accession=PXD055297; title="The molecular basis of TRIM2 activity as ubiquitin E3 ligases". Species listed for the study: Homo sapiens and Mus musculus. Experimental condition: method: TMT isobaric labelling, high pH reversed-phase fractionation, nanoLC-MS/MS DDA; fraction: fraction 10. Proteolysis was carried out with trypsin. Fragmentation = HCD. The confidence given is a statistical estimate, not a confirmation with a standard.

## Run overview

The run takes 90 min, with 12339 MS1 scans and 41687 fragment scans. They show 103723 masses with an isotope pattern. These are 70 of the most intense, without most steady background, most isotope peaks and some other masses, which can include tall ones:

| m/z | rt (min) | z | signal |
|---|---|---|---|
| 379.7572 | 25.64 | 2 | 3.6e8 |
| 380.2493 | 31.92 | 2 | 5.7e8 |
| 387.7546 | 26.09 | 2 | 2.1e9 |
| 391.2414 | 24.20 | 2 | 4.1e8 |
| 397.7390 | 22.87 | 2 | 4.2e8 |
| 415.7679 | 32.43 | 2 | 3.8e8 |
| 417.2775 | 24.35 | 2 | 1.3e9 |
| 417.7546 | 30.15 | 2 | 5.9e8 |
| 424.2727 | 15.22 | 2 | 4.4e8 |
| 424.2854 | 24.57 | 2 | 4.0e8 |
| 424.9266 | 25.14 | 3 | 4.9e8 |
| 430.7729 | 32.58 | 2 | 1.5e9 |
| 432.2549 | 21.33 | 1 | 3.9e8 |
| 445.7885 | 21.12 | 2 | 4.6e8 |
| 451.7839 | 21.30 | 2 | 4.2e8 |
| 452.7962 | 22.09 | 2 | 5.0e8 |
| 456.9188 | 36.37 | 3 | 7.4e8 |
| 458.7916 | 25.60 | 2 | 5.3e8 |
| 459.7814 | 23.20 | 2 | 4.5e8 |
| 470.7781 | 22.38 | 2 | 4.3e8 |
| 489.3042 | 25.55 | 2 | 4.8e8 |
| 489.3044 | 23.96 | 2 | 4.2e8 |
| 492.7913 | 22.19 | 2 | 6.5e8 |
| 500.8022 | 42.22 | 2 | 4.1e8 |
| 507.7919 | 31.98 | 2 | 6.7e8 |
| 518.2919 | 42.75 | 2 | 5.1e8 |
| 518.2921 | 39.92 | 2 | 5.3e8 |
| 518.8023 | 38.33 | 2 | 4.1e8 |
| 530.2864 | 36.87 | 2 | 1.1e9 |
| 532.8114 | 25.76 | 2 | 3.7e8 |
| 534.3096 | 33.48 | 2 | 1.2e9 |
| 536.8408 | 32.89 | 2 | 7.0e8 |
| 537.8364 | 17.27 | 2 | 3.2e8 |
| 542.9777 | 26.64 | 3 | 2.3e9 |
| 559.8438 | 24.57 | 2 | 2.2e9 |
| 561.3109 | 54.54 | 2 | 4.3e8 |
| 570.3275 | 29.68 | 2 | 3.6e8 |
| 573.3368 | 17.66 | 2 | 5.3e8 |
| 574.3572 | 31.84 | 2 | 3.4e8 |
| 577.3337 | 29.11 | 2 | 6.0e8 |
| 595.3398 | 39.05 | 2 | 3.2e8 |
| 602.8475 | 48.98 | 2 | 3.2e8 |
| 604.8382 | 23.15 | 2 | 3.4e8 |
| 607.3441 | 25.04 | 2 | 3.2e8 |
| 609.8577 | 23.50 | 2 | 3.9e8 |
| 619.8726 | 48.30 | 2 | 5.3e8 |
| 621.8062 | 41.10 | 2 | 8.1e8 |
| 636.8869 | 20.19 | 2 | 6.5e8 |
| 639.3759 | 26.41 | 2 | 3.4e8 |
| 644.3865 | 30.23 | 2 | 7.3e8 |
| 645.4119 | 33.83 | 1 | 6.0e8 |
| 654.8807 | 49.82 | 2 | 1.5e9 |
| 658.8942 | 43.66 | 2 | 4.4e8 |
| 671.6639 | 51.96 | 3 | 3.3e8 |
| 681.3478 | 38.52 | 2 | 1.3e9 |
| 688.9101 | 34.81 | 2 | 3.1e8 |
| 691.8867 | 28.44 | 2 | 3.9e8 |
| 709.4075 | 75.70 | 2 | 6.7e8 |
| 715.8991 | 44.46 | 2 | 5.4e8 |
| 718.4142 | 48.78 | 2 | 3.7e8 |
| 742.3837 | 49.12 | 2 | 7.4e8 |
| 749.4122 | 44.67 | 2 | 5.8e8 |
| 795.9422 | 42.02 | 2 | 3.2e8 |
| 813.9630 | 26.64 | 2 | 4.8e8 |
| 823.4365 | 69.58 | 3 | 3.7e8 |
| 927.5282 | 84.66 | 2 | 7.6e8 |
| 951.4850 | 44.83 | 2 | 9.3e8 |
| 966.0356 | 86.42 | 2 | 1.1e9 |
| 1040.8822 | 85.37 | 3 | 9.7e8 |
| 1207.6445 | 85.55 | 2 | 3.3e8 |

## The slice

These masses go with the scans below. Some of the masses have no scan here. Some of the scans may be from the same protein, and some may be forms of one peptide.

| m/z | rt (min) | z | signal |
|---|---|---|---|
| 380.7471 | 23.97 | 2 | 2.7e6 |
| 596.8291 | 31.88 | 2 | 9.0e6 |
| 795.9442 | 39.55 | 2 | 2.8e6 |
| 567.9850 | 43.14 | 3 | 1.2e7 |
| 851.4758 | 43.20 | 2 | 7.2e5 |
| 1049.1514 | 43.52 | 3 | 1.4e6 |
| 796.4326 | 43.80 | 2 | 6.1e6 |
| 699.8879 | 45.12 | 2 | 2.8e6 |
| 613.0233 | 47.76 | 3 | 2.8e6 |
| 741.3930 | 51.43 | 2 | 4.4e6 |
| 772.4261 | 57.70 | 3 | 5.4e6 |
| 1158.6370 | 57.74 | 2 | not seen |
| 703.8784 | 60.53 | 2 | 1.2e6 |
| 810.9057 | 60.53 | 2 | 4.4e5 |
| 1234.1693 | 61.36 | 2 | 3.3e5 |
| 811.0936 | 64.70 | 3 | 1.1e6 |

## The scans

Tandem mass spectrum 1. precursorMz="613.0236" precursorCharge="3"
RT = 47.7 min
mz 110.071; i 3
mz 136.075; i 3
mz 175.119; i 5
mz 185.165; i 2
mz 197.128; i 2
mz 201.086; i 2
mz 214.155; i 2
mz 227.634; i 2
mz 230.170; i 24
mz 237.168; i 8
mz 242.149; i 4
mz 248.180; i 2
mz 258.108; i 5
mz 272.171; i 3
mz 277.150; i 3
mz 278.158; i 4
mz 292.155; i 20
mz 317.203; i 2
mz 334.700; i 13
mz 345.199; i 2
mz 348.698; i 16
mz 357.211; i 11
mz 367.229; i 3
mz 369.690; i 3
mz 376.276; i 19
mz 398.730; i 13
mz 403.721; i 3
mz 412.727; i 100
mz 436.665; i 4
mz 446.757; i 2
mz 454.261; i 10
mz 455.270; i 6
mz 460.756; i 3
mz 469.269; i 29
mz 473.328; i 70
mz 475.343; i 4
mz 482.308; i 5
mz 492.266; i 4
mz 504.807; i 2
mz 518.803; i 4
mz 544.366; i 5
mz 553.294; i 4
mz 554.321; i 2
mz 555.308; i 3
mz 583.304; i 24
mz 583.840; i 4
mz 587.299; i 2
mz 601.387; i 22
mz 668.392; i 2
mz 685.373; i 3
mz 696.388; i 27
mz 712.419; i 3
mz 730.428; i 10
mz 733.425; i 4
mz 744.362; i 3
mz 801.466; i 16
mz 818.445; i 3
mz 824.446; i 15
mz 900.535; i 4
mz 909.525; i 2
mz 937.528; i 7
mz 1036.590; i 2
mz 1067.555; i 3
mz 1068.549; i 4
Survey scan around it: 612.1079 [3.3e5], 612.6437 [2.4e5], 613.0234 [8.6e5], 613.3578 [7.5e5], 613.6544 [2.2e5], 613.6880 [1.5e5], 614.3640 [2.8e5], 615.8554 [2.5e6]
Peaks accounted for: 110.071: immonium H, 201.086: internal AE, 214.155: internal IQ-CO, 227.634: b2(2+), 230.170: tag ion, 237.168: y2(2+), 242.149: internal IQ, 258.108: internal AEG, 292.155: b3(2+), 317.203: b1, 348.698: b4(2+), 376.276: y1, 403.721: b5-H2O(2+), 412.727: b5(2+), 454.261: b2, 460.756: b6-NH3(2+), 469.269: b6(2+), 473.328: y2, 518.803: b7(2+), 544.366: y3, 554.321: b8(2+), 555.308: a3, 583.304: b3, 601.387: y4, 668.392: a4, 696.388: b4, 712.419: y5-H2O, 730.428: y5, 801.466: y6, 824.446: b5, 900.535: y7, 937.528: b6, 1036.590: b7
Hits:
  [TMT6plex]-SHEIQLVAEGAPK[TMT6plex] [0.99]
Protein: Neural cell adhesion molecule L1 (L1cam, P11627)

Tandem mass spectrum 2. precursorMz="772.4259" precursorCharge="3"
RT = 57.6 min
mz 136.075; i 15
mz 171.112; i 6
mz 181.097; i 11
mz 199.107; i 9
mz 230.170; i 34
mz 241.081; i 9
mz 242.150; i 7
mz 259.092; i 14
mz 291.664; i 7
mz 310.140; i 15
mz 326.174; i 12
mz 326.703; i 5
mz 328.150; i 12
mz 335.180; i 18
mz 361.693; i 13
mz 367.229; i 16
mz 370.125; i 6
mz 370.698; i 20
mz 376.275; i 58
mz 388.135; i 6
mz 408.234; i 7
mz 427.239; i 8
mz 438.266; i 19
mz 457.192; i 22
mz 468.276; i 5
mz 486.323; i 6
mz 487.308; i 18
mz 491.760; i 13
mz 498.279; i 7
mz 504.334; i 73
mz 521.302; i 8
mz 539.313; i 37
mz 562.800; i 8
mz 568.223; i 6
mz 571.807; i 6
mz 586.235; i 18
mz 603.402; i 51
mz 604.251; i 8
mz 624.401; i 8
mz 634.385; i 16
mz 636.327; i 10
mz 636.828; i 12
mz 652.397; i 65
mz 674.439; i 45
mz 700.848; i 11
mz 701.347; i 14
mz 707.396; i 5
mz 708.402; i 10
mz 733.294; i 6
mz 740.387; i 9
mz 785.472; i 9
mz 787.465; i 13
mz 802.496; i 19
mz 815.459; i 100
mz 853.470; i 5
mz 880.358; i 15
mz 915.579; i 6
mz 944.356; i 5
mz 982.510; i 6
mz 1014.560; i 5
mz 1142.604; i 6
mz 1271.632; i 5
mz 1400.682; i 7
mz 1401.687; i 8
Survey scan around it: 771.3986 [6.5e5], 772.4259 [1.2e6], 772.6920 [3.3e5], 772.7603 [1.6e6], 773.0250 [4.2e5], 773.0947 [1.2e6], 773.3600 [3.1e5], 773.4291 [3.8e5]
Peaks accounted for: 136.075: immonium Y, 171.112: internal AV, 181.097: internal PT-H2O, 199.107: internal PT, 230.170: tag ion, 241.081: internal EE-H2O, 242.150: internal LQ, 259.092: internal EE, 310.140: internal PTE-H2O, 326.703: b4(2+), 328.150: internal PTE, 367.229: b1, 370.125: internal EEE-H2O, 376.275: y1, 388.135: internal EEE, 408.234: b5(2+), 438.266: b2, 457.192: internal PTEE, 486.323: y2-H2O, 487.308: y2-NH3, 498.279: b7-H2O(2+), 504.334: y2, 521.302: b3-H2O, 539.313: b3, 562.800: b8-H2O(2+), 571.807: b8(2+), 586.235: internal PTEEE, 603.402: y3, 624.401: a4, 634.385: b4-H2O, 636.327: b9(2+), 636.828: b9(2+) isotope, 652.397: b4, 674.439: y4, 700.848: b10(2+), 701.347: b10(2+) isotope, 785.472: y5-NH3, 787.465: a5, 802.496: y5, 815.459: b5, 915.579: y6, 1142.604: b8, 1400.682: b10, 1401.687: b10 isotope
Hits:
  [TMT6plex]-HATIYPTEEELQAVQK[TMT6plex] [0.99]
Protein: Zinc finger RNA-binding protein (Zfr, O88532)
Likely co-fragmented peptide: [TMT6plex]-THNSALEYNIFEGM[Oxidation]EC[Carbamidomethyl]R, 3+, precursor 772.69. Ions: 468.276: b2, 740.387: b5, 853.470: b6, 944.356: y7, 982.510: b7

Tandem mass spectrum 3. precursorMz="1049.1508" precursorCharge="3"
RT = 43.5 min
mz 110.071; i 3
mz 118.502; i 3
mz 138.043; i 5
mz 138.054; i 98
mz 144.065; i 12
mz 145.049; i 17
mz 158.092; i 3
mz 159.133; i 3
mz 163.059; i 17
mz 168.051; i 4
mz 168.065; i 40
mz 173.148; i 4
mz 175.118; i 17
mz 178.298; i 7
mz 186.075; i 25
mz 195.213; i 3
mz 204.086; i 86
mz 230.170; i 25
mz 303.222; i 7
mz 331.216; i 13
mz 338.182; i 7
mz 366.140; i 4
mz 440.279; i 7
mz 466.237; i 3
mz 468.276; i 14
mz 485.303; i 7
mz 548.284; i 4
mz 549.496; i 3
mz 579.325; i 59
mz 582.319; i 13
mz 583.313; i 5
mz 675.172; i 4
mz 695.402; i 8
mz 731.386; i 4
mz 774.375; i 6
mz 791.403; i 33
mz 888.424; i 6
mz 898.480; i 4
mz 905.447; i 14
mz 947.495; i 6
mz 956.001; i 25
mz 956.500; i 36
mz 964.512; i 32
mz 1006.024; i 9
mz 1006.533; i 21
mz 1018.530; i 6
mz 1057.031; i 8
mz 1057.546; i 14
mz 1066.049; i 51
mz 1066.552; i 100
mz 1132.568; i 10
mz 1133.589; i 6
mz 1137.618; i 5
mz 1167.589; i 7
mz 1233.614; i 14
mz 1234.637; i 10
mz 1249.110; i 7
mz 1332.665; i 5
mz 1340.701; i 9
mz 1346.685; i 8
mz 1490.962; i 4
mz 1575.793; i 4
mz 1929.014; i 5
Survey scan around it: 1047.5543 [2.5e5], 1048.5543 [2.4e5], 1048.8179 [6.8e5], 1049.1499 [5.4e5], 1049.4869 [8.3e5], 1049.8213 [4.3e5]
Peaks accounted for: 110.071: immonium H, 138.054: HexNAc fragment, 144.065: HexNAc fragment, 158.092: y1-NH3, 168.065: HexNAc-2H2O, 175.118: y1, 186.075: HexNAc-H2O, 204.086: HexNAc, 230.170: tag ion, 303.222: a1, 331.216: b1, 338.182: y2, 366.140: HexHexNAc, 440.279: a2, 466.237: y3, 468.276: b2, 579.325: y4, 582.319: b3, 695.402: b4, 774.375: y6-NH3, 791.403: y6, 888.424: y7-NH3, 905.447: y7, 964.512: Y0(2+), 1018.530: y8, 1066.049: Y1(2+), 1066.552: Y1(2+) isotope, 1132.568: y9, 1137.618: b8, 1167.589: Y2(2+), 1233.614: y10, 1332.665: b10-NH3, 1346.685: y11
Hits:
  [TMT6plex]-THN[Glycan:HexNAc2Hex5]LTNLNPDLQYR via the M+1 peak [0.90]
Protein: Neural cell adhesion molecule L1 (L1cam, P11627)

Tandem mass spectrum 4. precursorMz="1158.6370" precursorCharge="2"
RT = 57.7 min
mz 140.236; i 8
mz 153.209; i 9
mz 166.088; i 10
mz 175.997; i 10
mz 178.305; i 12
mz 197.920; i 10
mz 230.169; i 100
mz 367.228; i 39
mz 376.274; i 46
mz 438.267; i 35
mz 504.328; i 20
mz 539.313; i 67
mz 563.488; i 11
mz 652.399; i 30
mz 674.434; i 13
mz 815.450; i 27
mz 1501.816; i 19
Peaks accounted for: 230.169: tag ion, 367.228: b1, 376.274: y1, 438.267: b2, 504.328: y2, 539.313: b3, 652.399: b4, 674.434: y4, 815.450: b5
Hits:
  [TMT6plex]-HATIYPTEEELQAVQK[TMT6plex] via the M+1 peak [0.99]
Protein: Zinc finger RNA-binding protein (Zfr, O88532)

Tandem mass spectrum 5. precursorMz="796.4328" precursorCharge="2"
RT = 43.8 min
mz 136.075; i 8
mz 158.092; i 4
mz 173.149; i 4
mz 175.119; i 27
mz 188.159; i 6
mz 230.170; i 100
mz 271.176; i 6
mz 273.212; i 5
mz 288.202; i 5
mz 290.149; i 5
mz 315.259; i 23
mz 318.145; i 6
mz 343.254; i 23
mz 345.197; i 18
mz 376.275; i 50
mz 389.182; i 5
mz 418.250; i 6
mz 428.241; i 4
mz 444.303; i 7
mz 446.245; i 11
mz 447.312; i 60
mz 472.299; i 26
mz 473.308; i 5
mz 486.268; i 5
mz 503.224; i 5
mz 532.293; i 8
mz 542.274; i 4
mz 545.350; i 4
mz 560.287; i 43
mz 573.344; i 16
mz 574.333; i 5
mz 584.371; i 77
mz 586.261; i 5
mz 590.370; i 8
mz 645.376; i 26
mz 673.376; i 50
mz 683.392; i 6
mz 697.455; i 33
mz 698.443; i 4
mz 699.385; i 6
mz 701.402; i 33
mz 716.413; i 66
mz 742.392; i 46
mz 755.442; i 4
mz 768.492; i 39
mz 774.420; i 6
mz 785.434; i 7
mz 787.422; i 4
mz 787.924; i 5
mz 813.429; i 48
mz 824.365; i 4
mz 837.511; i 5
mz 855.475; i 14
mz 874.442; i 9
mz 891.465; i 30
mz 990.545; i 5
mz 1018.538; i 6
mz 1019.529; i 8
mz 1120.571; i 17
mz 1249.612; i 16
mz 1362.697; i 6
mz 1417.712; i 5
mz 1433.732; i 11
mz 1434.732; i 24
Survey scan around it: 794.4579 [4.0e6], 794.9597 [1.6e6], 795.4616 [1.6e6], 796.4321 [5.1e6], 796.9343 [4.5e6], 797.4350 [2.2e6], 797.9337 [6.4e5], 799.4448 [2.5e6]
Peaks accounted for: 136.075: immonium Y, 158.092: y1-NH3, 175.119: y1, 230.170: tag ion, 271.176: y2-NH3, 288.202: y2, 315.259: a1, 318.145: internal PGY, 343.254: b1, 389.182: internal PGYA, 444.303: a2, 472.299: b2, 486.268: y4-NH3, 503.224: internal PGYAN, 545.350: a3, 573.344: b3, 574.333: y5, 683.392: b4-H2O, 701.402: b4, 787.422: p-H2O(2+), 787.924: p-NH3(2+), 855.475: b6, 874.442: y8-NH3, 891.465: y8, 990.545: a7, 1018.538: b7, 1019.529: y9, 1120.571: y10, 1249.612: y11
Hits:
  [TMT6plex]-IQ[Deamidated]TQPGYANTLR [0.99]
Protein: Solute carrier family 25 member 3 (Slc25a3, Q8VEM8)

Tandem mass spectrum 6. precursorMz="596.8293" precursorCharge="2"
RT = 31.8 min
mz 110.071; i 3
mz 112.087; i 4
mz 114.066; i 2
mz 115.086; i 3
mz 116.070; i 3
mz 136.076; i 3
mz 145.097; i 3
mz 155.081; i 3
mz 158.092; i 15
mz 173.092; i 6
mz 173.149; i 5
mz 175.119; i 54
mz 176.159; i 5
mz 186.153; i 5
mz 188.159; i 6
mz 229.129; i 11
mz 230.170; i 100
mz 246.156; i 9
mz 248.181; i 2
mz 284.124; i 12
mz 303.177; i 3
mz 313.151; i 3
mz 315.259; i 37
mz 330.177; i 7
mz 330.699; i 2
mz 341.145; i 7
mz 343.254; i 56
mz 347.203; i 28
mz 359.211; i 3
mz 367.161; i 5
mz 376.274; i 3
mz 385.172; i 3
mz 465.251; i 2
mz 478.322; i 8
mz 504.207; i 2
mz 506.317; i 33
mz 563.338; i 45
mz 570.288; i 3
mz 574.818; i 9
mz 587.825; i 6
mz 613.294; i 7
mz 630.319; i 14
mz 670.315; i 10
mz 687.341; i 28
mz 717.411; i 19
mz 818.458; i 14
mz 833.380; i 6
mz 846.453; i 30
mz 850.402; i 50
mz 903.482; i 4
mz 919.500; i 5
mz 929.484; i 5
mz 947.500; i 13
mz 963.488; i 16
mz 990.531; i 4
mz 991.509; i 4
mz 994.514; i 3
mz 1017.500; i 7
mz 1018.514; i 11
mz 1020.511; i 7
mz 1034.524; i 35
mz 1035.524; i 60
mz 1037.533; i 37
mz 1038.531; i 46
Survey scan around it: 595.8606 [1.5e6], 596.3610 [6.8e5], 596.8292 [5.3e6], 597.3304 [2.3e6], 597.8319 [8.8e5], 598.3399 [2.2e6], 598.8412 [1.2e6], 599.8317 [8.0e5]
Peaks accounted for: 112.087: immonium R-NH3, 136.076: immonium Y, 145.097: internal TA-CO, 155.081: internal GP, 158.092: y1-NH3, 173.092: internal TA, 175.119: y1, 229.129: y2-NH3, 230.170: tag ion, 246.156: y2, 284.124: internal PGE, 315.259: a1, 330.177: y3-NH3, 341.145: internal GPGE, 343.254: b1, 347.203: y3, 385.172: internal PGET, 478.322: a2, 506.317: b2, 563.338: b3, 587.825: p-H2O(2+), 613.294: y6-NH3, 630.319: y6, 670.315: y7-NH3, 687.341: y7, 717.411: b5, 818.458: a6, 833.380: y8-NH3, 846.453: b6, 850.402: y8, 929.484: b7-H2O, 947.500: b7
Hits:
  [TMT6plex]-LYGPGETAR [0.99]
Protein: Neural cell adhesion molecule L1 (L1cam, P11627)

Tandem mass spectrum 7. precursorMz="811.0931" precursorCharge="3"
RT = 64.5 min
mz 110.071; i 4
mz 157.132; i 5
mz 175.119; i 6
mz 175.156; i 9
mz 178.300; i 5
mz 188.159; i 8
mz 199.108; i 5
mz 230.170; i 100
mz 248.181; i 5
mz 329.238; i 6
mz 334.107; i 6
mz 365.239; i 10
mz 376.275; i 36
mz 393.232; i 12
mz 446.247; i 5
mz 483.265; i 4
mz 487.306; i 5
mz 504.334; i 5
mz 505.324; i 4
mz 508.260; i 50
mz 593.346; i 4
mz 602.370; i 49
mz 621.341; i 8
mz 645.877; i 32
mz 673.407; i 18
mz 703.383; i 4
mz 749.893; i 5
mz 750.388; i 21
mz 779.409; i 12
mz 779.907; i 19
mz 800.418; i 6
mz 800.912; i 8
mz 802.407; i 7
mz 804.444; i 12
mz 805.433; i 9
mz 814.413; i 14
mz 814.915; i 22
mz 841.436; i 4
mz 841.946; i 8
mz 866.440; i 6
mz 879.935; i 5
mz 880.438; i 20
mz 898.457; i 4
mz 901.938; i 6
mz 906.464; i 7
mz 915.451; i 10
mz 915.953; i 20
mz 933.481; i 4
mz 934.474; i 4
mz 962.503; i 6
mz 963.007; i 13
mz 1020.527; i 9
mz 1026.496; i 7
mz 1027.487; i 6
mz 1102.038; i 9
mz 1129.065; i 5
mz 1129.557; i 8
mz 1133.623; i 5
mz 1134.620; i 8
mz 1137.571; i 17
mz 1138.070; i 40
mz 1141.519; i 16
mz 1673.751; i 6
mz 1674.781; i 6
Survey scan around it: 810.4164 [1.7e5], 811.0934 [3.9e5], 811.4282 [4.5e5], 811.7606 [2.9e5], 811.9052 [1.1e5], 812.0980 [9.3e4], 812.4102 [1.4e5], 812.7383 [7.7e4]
Peaks accounted for: 230.170: tag ion, 365.239: a1, 376.275: y1, 393.232: b1, 487.306: y2-H2O, 505.324: y2, 508.260: b2, 593.346: a3, 602.370: y3, 621.341: b3, 645.877: y7(2+), 673.407: y4, 703.383: y8(2+), 749.893: b8(2+), 750.388: b4, 804.444: y5, 814.413: b9(2+), 814.915: b9(2+) isotope, 841.436: y10(2+), 879.935: b10(2+), 915.451: b11(2+), 915.953: b11(2+) isotope, 933.481: y6, 962.503: y12(2+), 963.007: y12(2+) isotope, 1026.496: b6, 1141.519: b7
Hits:
  [TMT6plex]-YDIEFEDK[TMT6plex]EMAPEK[TMT6plex] [0.99]
Protein: Neural cell adhesion molecule L1 (L1cam, P11627)

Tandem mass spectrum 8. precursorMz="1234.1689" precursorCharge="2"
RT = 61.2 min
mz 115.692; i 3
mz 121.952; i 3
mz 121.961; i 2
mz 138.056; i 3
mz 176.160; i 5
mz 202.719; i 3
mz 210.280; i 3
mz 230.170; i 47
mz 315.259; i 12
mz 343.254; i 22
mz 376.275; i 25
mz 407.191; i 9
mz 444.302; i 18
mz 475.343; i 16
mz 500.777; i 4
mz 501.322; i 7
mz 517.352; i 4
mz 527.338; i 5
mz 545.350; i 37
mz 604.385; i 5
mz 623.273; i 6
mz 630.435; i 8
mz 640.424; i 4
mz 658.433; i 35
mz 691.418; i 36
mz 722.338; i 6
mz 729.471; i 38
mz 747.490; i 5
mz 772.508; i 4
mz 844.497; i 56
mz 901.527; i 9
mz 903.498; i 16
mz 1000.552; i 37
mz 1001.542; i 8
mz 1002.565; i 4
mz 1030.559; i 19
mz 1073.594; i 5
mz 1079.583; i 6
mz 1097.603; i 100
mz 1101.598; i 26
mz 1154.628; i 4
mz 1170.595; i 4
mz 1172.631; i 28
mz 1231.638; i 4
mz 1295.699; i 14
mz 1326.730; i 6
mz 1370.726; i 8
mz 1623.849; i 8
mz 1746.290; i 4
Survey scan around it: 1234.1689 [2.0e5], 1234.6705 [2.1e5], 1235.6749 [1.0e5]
Peaks accounted for: 230.170: tag ion, 315.259: a1, 343.254: b1, 376.275: y1, 407.191: internal PPPD, 444.302: b2, 475.343: y2, 517.352: a3, 527.338: b3-H2O, 545.350: b3, 604.385: y3, 630.435: a4, 640.424: b4-H2O, 658.433: b4, 691.418: y4, 729.471: b5, 844.497: b6, 901.527: b7, 903.498: y6, 1000.552: y7, 1002.565: a8, 1030.559: b8, 1079.583: y8-H2O, 1097.603: y8, 1101.598: b9, 1154.628: b10-H2O, 1172.631: b10, 1295.699: y10, 1370.726: b12, 1623.849: y14
Hits:
  [TMT6plex]-LTTLAN[Deamidated]GEAAPTPPPDSEVK[TMT6plex] [0.99]
Protein: ATP-dependent RNA helicase DDX18 (Ddx18, Q8K363)

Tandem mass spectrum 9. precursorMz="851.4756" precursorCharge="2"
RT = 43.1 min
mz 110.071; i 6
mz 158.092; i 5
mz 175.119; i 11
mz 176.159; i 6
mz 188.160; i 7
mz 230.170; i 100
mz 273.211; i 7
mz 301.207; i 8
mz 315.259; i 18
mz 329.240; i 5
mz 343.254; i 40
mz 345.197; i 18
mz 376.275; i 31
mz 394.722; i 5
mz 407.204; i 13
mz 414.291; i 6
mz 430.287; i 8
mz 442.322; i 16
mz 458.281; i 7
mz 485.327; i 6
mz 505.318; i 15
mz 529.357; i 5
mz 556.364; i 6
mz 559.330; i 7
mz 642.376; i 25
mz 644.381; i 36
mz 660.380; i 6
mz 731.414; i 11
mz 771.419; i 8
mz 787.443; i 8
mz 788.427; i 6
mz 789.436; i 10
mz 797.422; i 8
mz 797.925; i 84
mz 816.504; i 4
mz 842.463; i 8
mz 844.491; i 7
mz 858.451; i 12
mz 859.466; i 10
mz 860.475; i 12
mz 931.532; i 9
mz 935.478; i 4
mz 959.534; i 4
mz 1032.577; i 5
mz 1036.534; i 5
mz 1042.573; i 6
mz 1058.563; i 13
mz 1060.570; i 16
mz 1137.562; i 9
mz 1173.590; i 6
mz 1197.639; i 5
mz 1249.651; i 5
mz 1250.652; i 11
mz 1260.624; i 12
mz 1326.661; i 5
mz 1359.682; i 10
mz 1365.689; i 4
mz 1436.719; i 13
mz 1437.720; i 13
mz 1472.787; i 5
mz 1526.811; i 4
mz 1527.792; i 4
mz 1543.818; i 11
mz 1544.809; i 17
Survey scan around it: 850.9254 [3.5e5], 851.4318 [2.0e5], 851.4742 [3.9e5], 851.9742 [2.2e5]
Peaks accounted for: 110.071: immonium H, 230.170: tag ion, 315.259: a1, 343.254: b1, 376.275: y1, 442.322: b2, 505.318: y2, 529.357: b3, 642.376: y3, 644.381: b4, 731.414: b5, 771.419: y4, 816.504: a6, 842.463: p-H2O(2+), 844.491: b6, 858.451: y5, 931.532: b7, 1032.577: a8, 1058.563: y7, 1060.570: b8, 1173.590: y8, 1197.639: b9, 1260.624: y9, 1326.661: b10, 1359.682: y10
Hits:
  [TMT6plex]-LVSDSLSEHEK[TMT6plex] [0.99]
Protein: Zinc finger RNA-binding protein (Zfr, O88532)

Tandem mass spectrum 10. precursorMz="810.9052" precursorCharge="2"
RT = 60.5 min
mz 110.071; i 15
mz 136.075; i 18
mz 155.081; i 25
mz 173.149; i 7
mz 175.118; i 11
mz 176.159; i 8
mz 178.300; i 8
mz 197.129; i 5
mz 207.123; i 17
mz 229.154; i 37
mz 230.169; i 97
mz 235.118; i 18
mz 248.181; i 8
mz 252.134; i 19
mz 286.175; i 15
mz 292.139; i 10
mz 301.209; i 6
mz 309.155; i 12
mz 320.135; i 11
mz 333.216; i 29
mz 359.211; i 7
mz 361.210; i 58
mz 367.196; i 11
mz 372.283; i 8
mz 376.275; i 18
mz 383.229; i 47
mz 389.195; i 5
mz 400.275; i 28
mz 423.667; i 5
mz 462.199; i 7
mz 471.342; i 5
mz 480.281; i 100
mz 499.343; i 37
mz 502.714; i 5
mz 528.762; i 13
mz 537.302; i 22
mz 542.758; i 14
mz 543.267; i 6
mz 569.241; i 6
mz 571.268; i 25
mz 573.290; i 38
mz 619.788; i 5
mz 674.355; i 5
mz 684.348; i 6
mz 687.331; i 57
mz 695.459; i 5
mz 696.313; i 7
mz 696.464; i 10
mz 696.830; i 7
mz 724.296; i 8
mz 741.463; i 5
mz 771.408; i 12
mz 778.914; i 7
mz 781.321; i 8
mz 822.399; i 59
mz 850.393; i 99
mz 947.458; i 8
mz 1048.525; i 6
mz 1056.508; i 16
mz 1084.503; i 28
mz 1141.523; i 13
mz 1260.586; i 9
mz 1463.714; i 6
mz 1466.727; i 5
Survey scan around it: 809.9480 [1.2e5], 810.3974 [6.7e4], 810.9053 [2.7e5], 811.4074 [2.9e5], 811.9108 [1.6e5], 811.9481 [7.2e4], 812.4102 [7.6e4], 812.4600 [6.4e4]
Peaks accounted for: 110.071: immonium H, 136.075: immonium Y, 155.081: internal GP, 207.123: internal PH-CO, 229.154: y2, 230.169: tag ion, 235.118: internal PH, 252.134: internal GPP, 286.175: y3, 292.139: internal PHG, 309.155: internal GPPG, 333.216: a1, 361.210: b1, 383.229: y4, 389.195: internal PHGP, 480.281: y5, 537.302: y6, 542.758: b8(2+), 543.267: internal PHGPPG, 571.268: b9(2+), 573.290: b3, 619.788: b10(2+), 674.355: y7, 687.331: b5, 696.830: b12(2+), 771.408: y8, 822.399: a6, 850.393: b6, 1048.525: y11, 1056.508: a8, 1084.503: b8, 1141.523: b9, 1260.586: y13
Hits:
  [TMT6plex]-MPDGGYPHGPPGPL [0.99]
Protein: Zinc finger RNA-binding protein (Zfr, O88532)

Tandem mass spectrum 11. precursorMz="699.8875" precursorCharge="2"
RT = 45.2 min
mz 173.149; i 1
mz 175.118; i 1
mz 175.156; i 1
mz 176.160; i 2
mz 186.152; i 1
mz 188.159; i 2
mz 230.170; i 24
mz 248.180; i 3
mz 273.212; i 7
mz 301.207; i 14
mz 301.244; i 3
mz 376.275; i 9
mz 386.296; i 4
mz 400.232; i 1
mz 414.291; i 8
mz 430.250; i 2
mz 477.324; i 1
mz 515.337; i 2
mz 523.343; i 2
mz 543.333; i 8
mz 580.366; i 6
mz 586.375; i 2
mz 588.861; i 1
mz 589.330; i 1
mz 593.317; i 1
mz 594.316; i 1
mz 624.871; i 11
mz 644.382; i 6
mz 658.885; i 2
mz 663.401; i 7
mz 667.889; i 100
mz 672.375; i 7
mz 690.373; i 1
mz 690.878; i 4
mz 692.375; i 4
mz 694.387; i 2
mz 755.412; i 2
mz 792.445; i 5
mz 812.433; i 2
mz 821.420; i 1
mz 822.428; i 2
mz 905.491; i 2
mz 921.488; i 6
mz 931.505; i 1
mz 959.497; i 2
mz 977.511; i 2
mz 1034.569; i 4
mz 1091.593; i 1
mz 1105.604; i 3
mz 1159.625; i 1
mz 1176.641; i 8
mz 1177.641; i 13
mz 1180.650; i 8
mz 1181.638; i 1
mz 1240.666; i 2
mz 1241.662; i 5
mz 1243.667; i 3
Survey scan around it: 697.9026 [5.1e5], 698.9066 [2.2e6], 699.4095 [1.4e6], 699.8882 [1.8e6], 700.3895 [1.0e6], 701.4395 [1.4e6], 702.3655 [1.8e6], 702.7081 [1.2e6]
Peaks accounted for: 230.170: tag ion, 273.212: a1, 301.207: b1, 376.275: y1, 386.296: a2, 414.291: b2, 515.337: a3, 523.343: y2, 543.333: b3, 580.366: y3, 644.382: a4, 663.401: y4-CH4SO, 667.889: p-CH4SO(2+), 672.375: b4, 690.878: p-H2O(2+), 755.412: b5-CH4SO, 792.445: y5-CH4SO, 812.433: b6-CH4SO, 921.488: y6-CH4SO, 959.497: b7-CH4SO, 1034.569: y7-CH4SO
Hits:
  [TMT6plex]-AIEEM[Oxidation]GFK[TMT6plex] [0.99]
Protein: ATP-dependent RNA helicase DDX18 (Ddx18, Q8K363)

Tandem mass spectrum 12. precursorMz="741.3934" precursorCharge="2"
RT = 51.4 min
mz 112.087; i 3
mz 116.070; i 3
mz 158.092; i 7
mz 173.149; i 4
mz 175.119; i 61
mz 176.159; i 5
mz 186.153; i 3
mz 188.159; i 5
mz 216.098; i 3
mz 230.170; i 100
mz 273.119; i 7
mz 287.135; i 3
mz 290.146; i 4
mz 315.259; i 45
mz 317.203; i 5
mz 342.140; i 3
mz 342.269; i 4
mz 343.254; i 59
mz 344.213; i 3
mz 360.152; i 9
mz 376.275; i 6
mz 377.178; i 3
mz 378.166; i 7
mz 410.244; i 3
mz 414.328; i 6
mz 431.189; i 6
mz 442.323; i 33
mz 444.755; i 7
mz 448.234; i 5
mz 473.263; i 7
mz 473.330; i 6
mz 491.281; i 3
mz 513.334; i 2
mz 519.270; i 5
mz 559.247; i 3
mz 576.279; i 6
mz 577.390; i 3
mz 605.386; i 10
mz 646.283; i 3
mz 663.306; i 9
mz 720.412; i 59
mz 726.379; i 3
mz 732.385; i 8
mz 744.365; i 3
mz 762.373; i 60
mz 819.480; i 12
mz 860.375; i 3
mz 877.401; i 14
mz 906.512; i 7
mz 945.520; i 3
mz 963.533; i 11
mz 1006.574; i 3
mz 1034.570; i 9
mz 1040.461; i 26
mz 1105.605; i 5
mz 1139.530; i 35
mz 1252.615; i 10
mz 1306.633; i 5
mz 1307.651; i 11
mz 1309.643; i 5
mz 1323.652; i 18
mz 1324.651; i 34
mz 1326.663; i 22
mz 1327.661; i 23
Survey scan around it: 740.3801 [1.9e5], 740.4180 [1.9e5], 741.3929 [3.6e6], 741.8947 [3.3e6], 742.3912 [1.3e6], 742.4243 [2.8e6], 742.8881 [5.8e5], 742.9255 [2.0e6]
Peaks accounted for: 112.087: immonium R-NH3, 158.092: y1-NH3, 175.119: y1, 216.098: internal SGA, 230.170: tag ion, 273.119: y2-NH3, 287.135: internal SGAA, 290.146: y2, 315.259: a1, 343.254: b1, 360.152: y3-NH3, 377.178: y3, 378.166: internal VYD, 414.328: a2, 431.189: y4-NH3, 442.323: b2, 559.247: y6-NH3, 576.279: y6, 577.390: a3, 605.386: b3, 646.283: y7-NH3, 663.306: y7, 720.412: b4, 732.385: p-H2O(2+), 744.365: y8-H2O, 762.373: y8, 819.480: b5, 860.375: y9-NH3, 877.401: y9, 906.512: b6, 945.520: b7-H2O, 963.533: b7, 1006.574: a8, 1034.570: b8, 1040.461: y10, 1105.605: b9, 1139.530: y11
Hits:
  [TMT6plex]-IVYDVSGAASDR [0.99]
Protein: Coatomer subunit beta (Copb1, Q9JIF7)

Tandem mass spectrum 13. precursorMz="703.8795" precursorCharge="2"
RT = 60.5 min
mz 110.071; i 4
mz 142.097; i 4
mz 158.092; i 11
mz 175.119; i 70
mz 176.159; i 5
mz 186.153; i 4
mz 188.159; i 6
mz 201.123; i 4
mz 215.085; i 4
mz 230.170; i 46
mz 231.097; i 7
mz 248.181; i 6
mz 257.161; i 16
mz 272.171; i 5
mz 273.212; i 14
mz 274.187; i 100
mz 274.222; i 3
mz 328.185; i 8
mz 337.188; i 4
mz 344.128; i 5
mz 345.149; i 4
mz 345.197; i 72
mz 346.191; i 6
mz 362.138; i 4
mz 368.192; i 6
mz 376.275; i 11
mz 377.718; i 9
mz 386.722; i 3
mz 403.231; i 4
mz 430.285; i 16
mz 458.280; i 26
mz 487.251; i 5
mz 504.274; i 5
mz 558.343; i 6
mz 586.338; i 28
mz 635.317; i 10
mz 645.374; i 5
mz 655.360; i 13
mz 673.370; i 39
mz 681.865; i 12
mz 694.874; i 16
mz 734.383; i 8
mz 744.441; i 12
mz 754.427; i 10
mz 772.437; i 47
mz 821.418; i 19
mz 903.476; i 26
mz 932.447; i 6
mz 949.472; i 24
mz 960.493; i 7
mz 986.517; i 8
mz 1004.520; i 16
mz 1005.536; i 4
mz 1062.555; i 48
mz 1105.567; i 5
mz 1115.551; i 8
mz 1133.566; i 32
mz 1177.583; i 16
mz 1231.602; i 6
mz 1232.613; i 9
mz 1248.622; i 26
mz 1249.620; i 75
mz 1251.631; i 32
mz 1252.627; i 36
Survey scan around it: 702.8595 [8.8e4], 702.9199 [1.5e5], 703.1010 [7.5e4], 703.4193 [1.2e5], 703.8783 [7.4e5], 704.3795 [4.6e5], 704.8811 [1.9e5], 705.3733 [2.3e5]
Peaks accounted for: 158.092: y1-NH3, 175.119: y1, 230.170: tag ion, 231.097: internal TE, 257.161: y2-NH3, 274.187: y2, 344.128: internal MTE-H2O, 345.197: b1, 362.138: internal MTE, 403.231: y3, 430.285: a2, 458.280: b2, 487.251: y4-NH3, 504.274: y4, 558.343: a3, 586.338: b3, 635.317: y5, 645.374: a4, 655.360: b4-H2O, 673.370: b4, 694.874: p-H2O(2+), 734.383: y6, 744.441: a5, 754.427: b5-H2O, 772.437: b5, 821.418: y7, 903.476: b6, 932.447: y8-NH3, 949.472: y8, 986.517: b7-H2O, 1004.520: b7, 1062.555: y9, 1105.567: a8, 1115.551: b8-H2O, 1133.566: b8
Hits:
  [TMT6plex]-DIQSVMTEVR [0.99]
Protein: Coatomer subunit beta (Copb1, Q9JIF7)

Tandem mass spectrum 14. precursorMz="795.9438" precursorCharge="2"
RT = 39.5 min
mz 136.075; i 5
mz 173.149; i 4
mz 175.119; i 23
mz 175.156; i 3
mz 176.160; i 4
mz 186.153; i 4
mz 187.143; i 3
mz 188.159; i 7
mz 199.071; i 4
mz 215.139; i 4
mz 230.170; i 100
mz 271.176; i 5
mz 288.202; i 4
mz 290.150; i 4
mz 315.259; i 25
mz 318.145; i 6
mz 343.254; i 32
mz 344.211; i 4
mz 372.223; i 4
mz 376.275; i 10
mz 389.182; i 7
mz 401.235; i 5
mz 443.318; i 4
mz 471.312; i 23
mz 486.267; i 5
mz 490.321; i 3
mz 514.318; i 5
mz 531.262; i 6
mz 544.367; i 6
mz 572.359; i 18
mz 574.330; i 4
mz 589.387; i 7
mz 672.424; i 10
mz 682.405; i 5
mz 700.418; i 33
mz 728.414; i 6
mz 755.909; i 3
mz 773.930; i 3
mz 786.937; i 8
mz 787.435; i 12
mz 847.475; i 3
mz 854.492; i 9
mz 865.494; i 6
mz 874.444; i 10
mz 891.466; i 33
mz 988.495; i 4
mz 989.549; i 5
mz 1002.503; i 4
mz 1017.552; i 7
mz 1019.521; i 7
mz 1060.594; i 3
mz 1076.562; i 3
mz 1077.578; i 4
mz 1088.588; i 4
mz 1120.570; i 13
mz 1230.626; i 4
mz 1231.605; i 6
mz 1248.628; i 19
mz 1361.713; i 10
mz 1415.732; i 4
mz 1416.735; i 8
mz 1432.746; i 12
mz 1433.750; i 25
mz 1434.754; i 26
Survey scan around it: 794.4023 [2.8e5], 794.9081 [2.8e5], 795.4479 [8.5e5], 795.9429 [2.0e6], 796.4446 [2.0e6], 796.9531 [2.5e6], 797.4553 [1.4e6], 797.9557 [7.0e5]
Against scan 5, this peptide measures about 0.98 Da lighter. The peaks in common include that scan's b1, y1, y2, y5, y8, y9 and y10. Moved by the same mass: that scan's b2 to 471.312, b3 to 572.359, b4 to 700.418, b6 to 854.492, b7 to 1017.552.
Peaks accounted for: 136.075: immonium Y, 175.119: y1, 187.143: internal TL-CO, 215.139: internal TL, 230.170: tag ion, 271.176: y2-NH3, 288.202: y2, 315.259: a1, 318.145: internal PGY, 343.254: b1, 372.223: y3-NH3, 389.182: internal PGYA, 443.318: a2, 471.312: b2, 486.267: y4-NH3, 544.367: a3, 572.359: b3, 574.330: y5, 672.424: a4, 682.405: b4-H2O, 700.418: b4, 786.937: p-H2O(2+), 787.435: p-NH3(2+), 854.492: b6, 874.444: y8-NH3, 891.466: y8, 1002.503: y9-NH3, 1017.552: b7, 1019.521: y9, 1060.594: a8, 1088.588: b8, 1120.570: y10, 1230.626: y11-H2O, 1231.605: y11-NH3, 1248.628: y11
Hits:
  [TMT6plex]-IQTQPGYANTLR [0.99]
Protein: Solute carrier family 25 member 3 (Slc25a3, Q8VEM8)

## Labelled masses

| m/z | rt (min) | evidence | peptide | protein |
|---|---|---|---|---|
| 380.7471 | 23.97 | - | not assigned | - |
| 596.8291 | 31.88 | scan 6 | [TMT6plex]-LYGPGETAR | L1cam |
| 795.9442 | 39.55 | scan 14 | [TMT6plex]-IQTQPGYANTLR | Slc25a3 |
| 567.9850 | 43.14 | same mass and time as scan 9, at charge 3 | [TMT6plex]-LVSDSLSEHEK[TMT6plex] | Zfr |
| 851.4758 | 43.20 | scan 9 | [TMT6plex]-LVSDSLSEHEK[TMT6plex] | Zfr |
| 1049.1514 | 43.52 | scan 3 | [TMT6plex]-THN[Glycan:HexNAc2Hex5]LTNLNPDLQYR via the M+1 peak | L1cam |
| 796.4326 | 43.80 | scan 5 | [TMT6plex]-IQ[Deamidated]TQPGYANTLR | Slc25a3 |
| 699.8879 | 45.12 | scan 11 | [TMT6plex]-AIEEM[Oxidation]GFK[TMT6plex] | Ddx18 |
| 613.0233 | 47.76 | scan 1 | [TMT6plex]-SHEIQLVAEGAPK[TMT6plex] | L1cam |
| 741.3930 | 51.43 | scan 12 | [TMT6plex]-IVYDVSGAASDR | Copb1 |
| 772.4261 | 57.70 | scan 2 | [TMT6plex]-HATIYPTEEELQAVQK[TMT6plex] | Zfr |
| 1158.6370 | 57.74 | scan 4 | [TMT6plex]-HATIYPTEEELQAVQK[TMT6plex] via the M+1 peak | Zfr |
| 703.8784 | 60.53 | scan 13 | [TMT6plex]-DIQSVMTEVR | Copb1 |
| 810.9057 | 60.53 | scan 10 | [TMT6plex]-MPDGGYPHGPPGPL | Zfr |
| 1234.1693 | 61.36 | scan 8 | [TMT6plex]-LTTLAN[Deamidated]GEAAPTPPPDSEVK[TMT6plex] | Ddx18 |
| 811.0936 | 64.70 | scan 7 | [TMT6plex]-YDIEFEDK[TMT6plex]EMAPEK[TMT6plex] | L1cam |

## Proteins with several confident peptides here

- Scans 1, 3, 6 and 7: 4 peptides of Neural cell adhesion molecule L1 (L1cam, P11627). These scans cover residues 124-136, 342-350, 647-660 and 976-989 of its 1260 residues.
- Scans 2, 4, 9 and 10: 3 peptides of Zinc finger RNA-binding protein (Zfr, O88532). These scans cover residues 684-697, 731-746 and 757-767 of its 1074 residues.
- Scans 8 and 11: 2 peptides of ATP-dependent RNA helicase DDX18 (Ddx18, Q8K363). These scans cover residues 90-109 and 183-190 of its 660 residues.
- Scans 12 and 13: 2 peptides of Coatomer subunit beta (Copb1, Q9JIF7). These scans cover residues 471-480 and 803-814 of its 953 residues.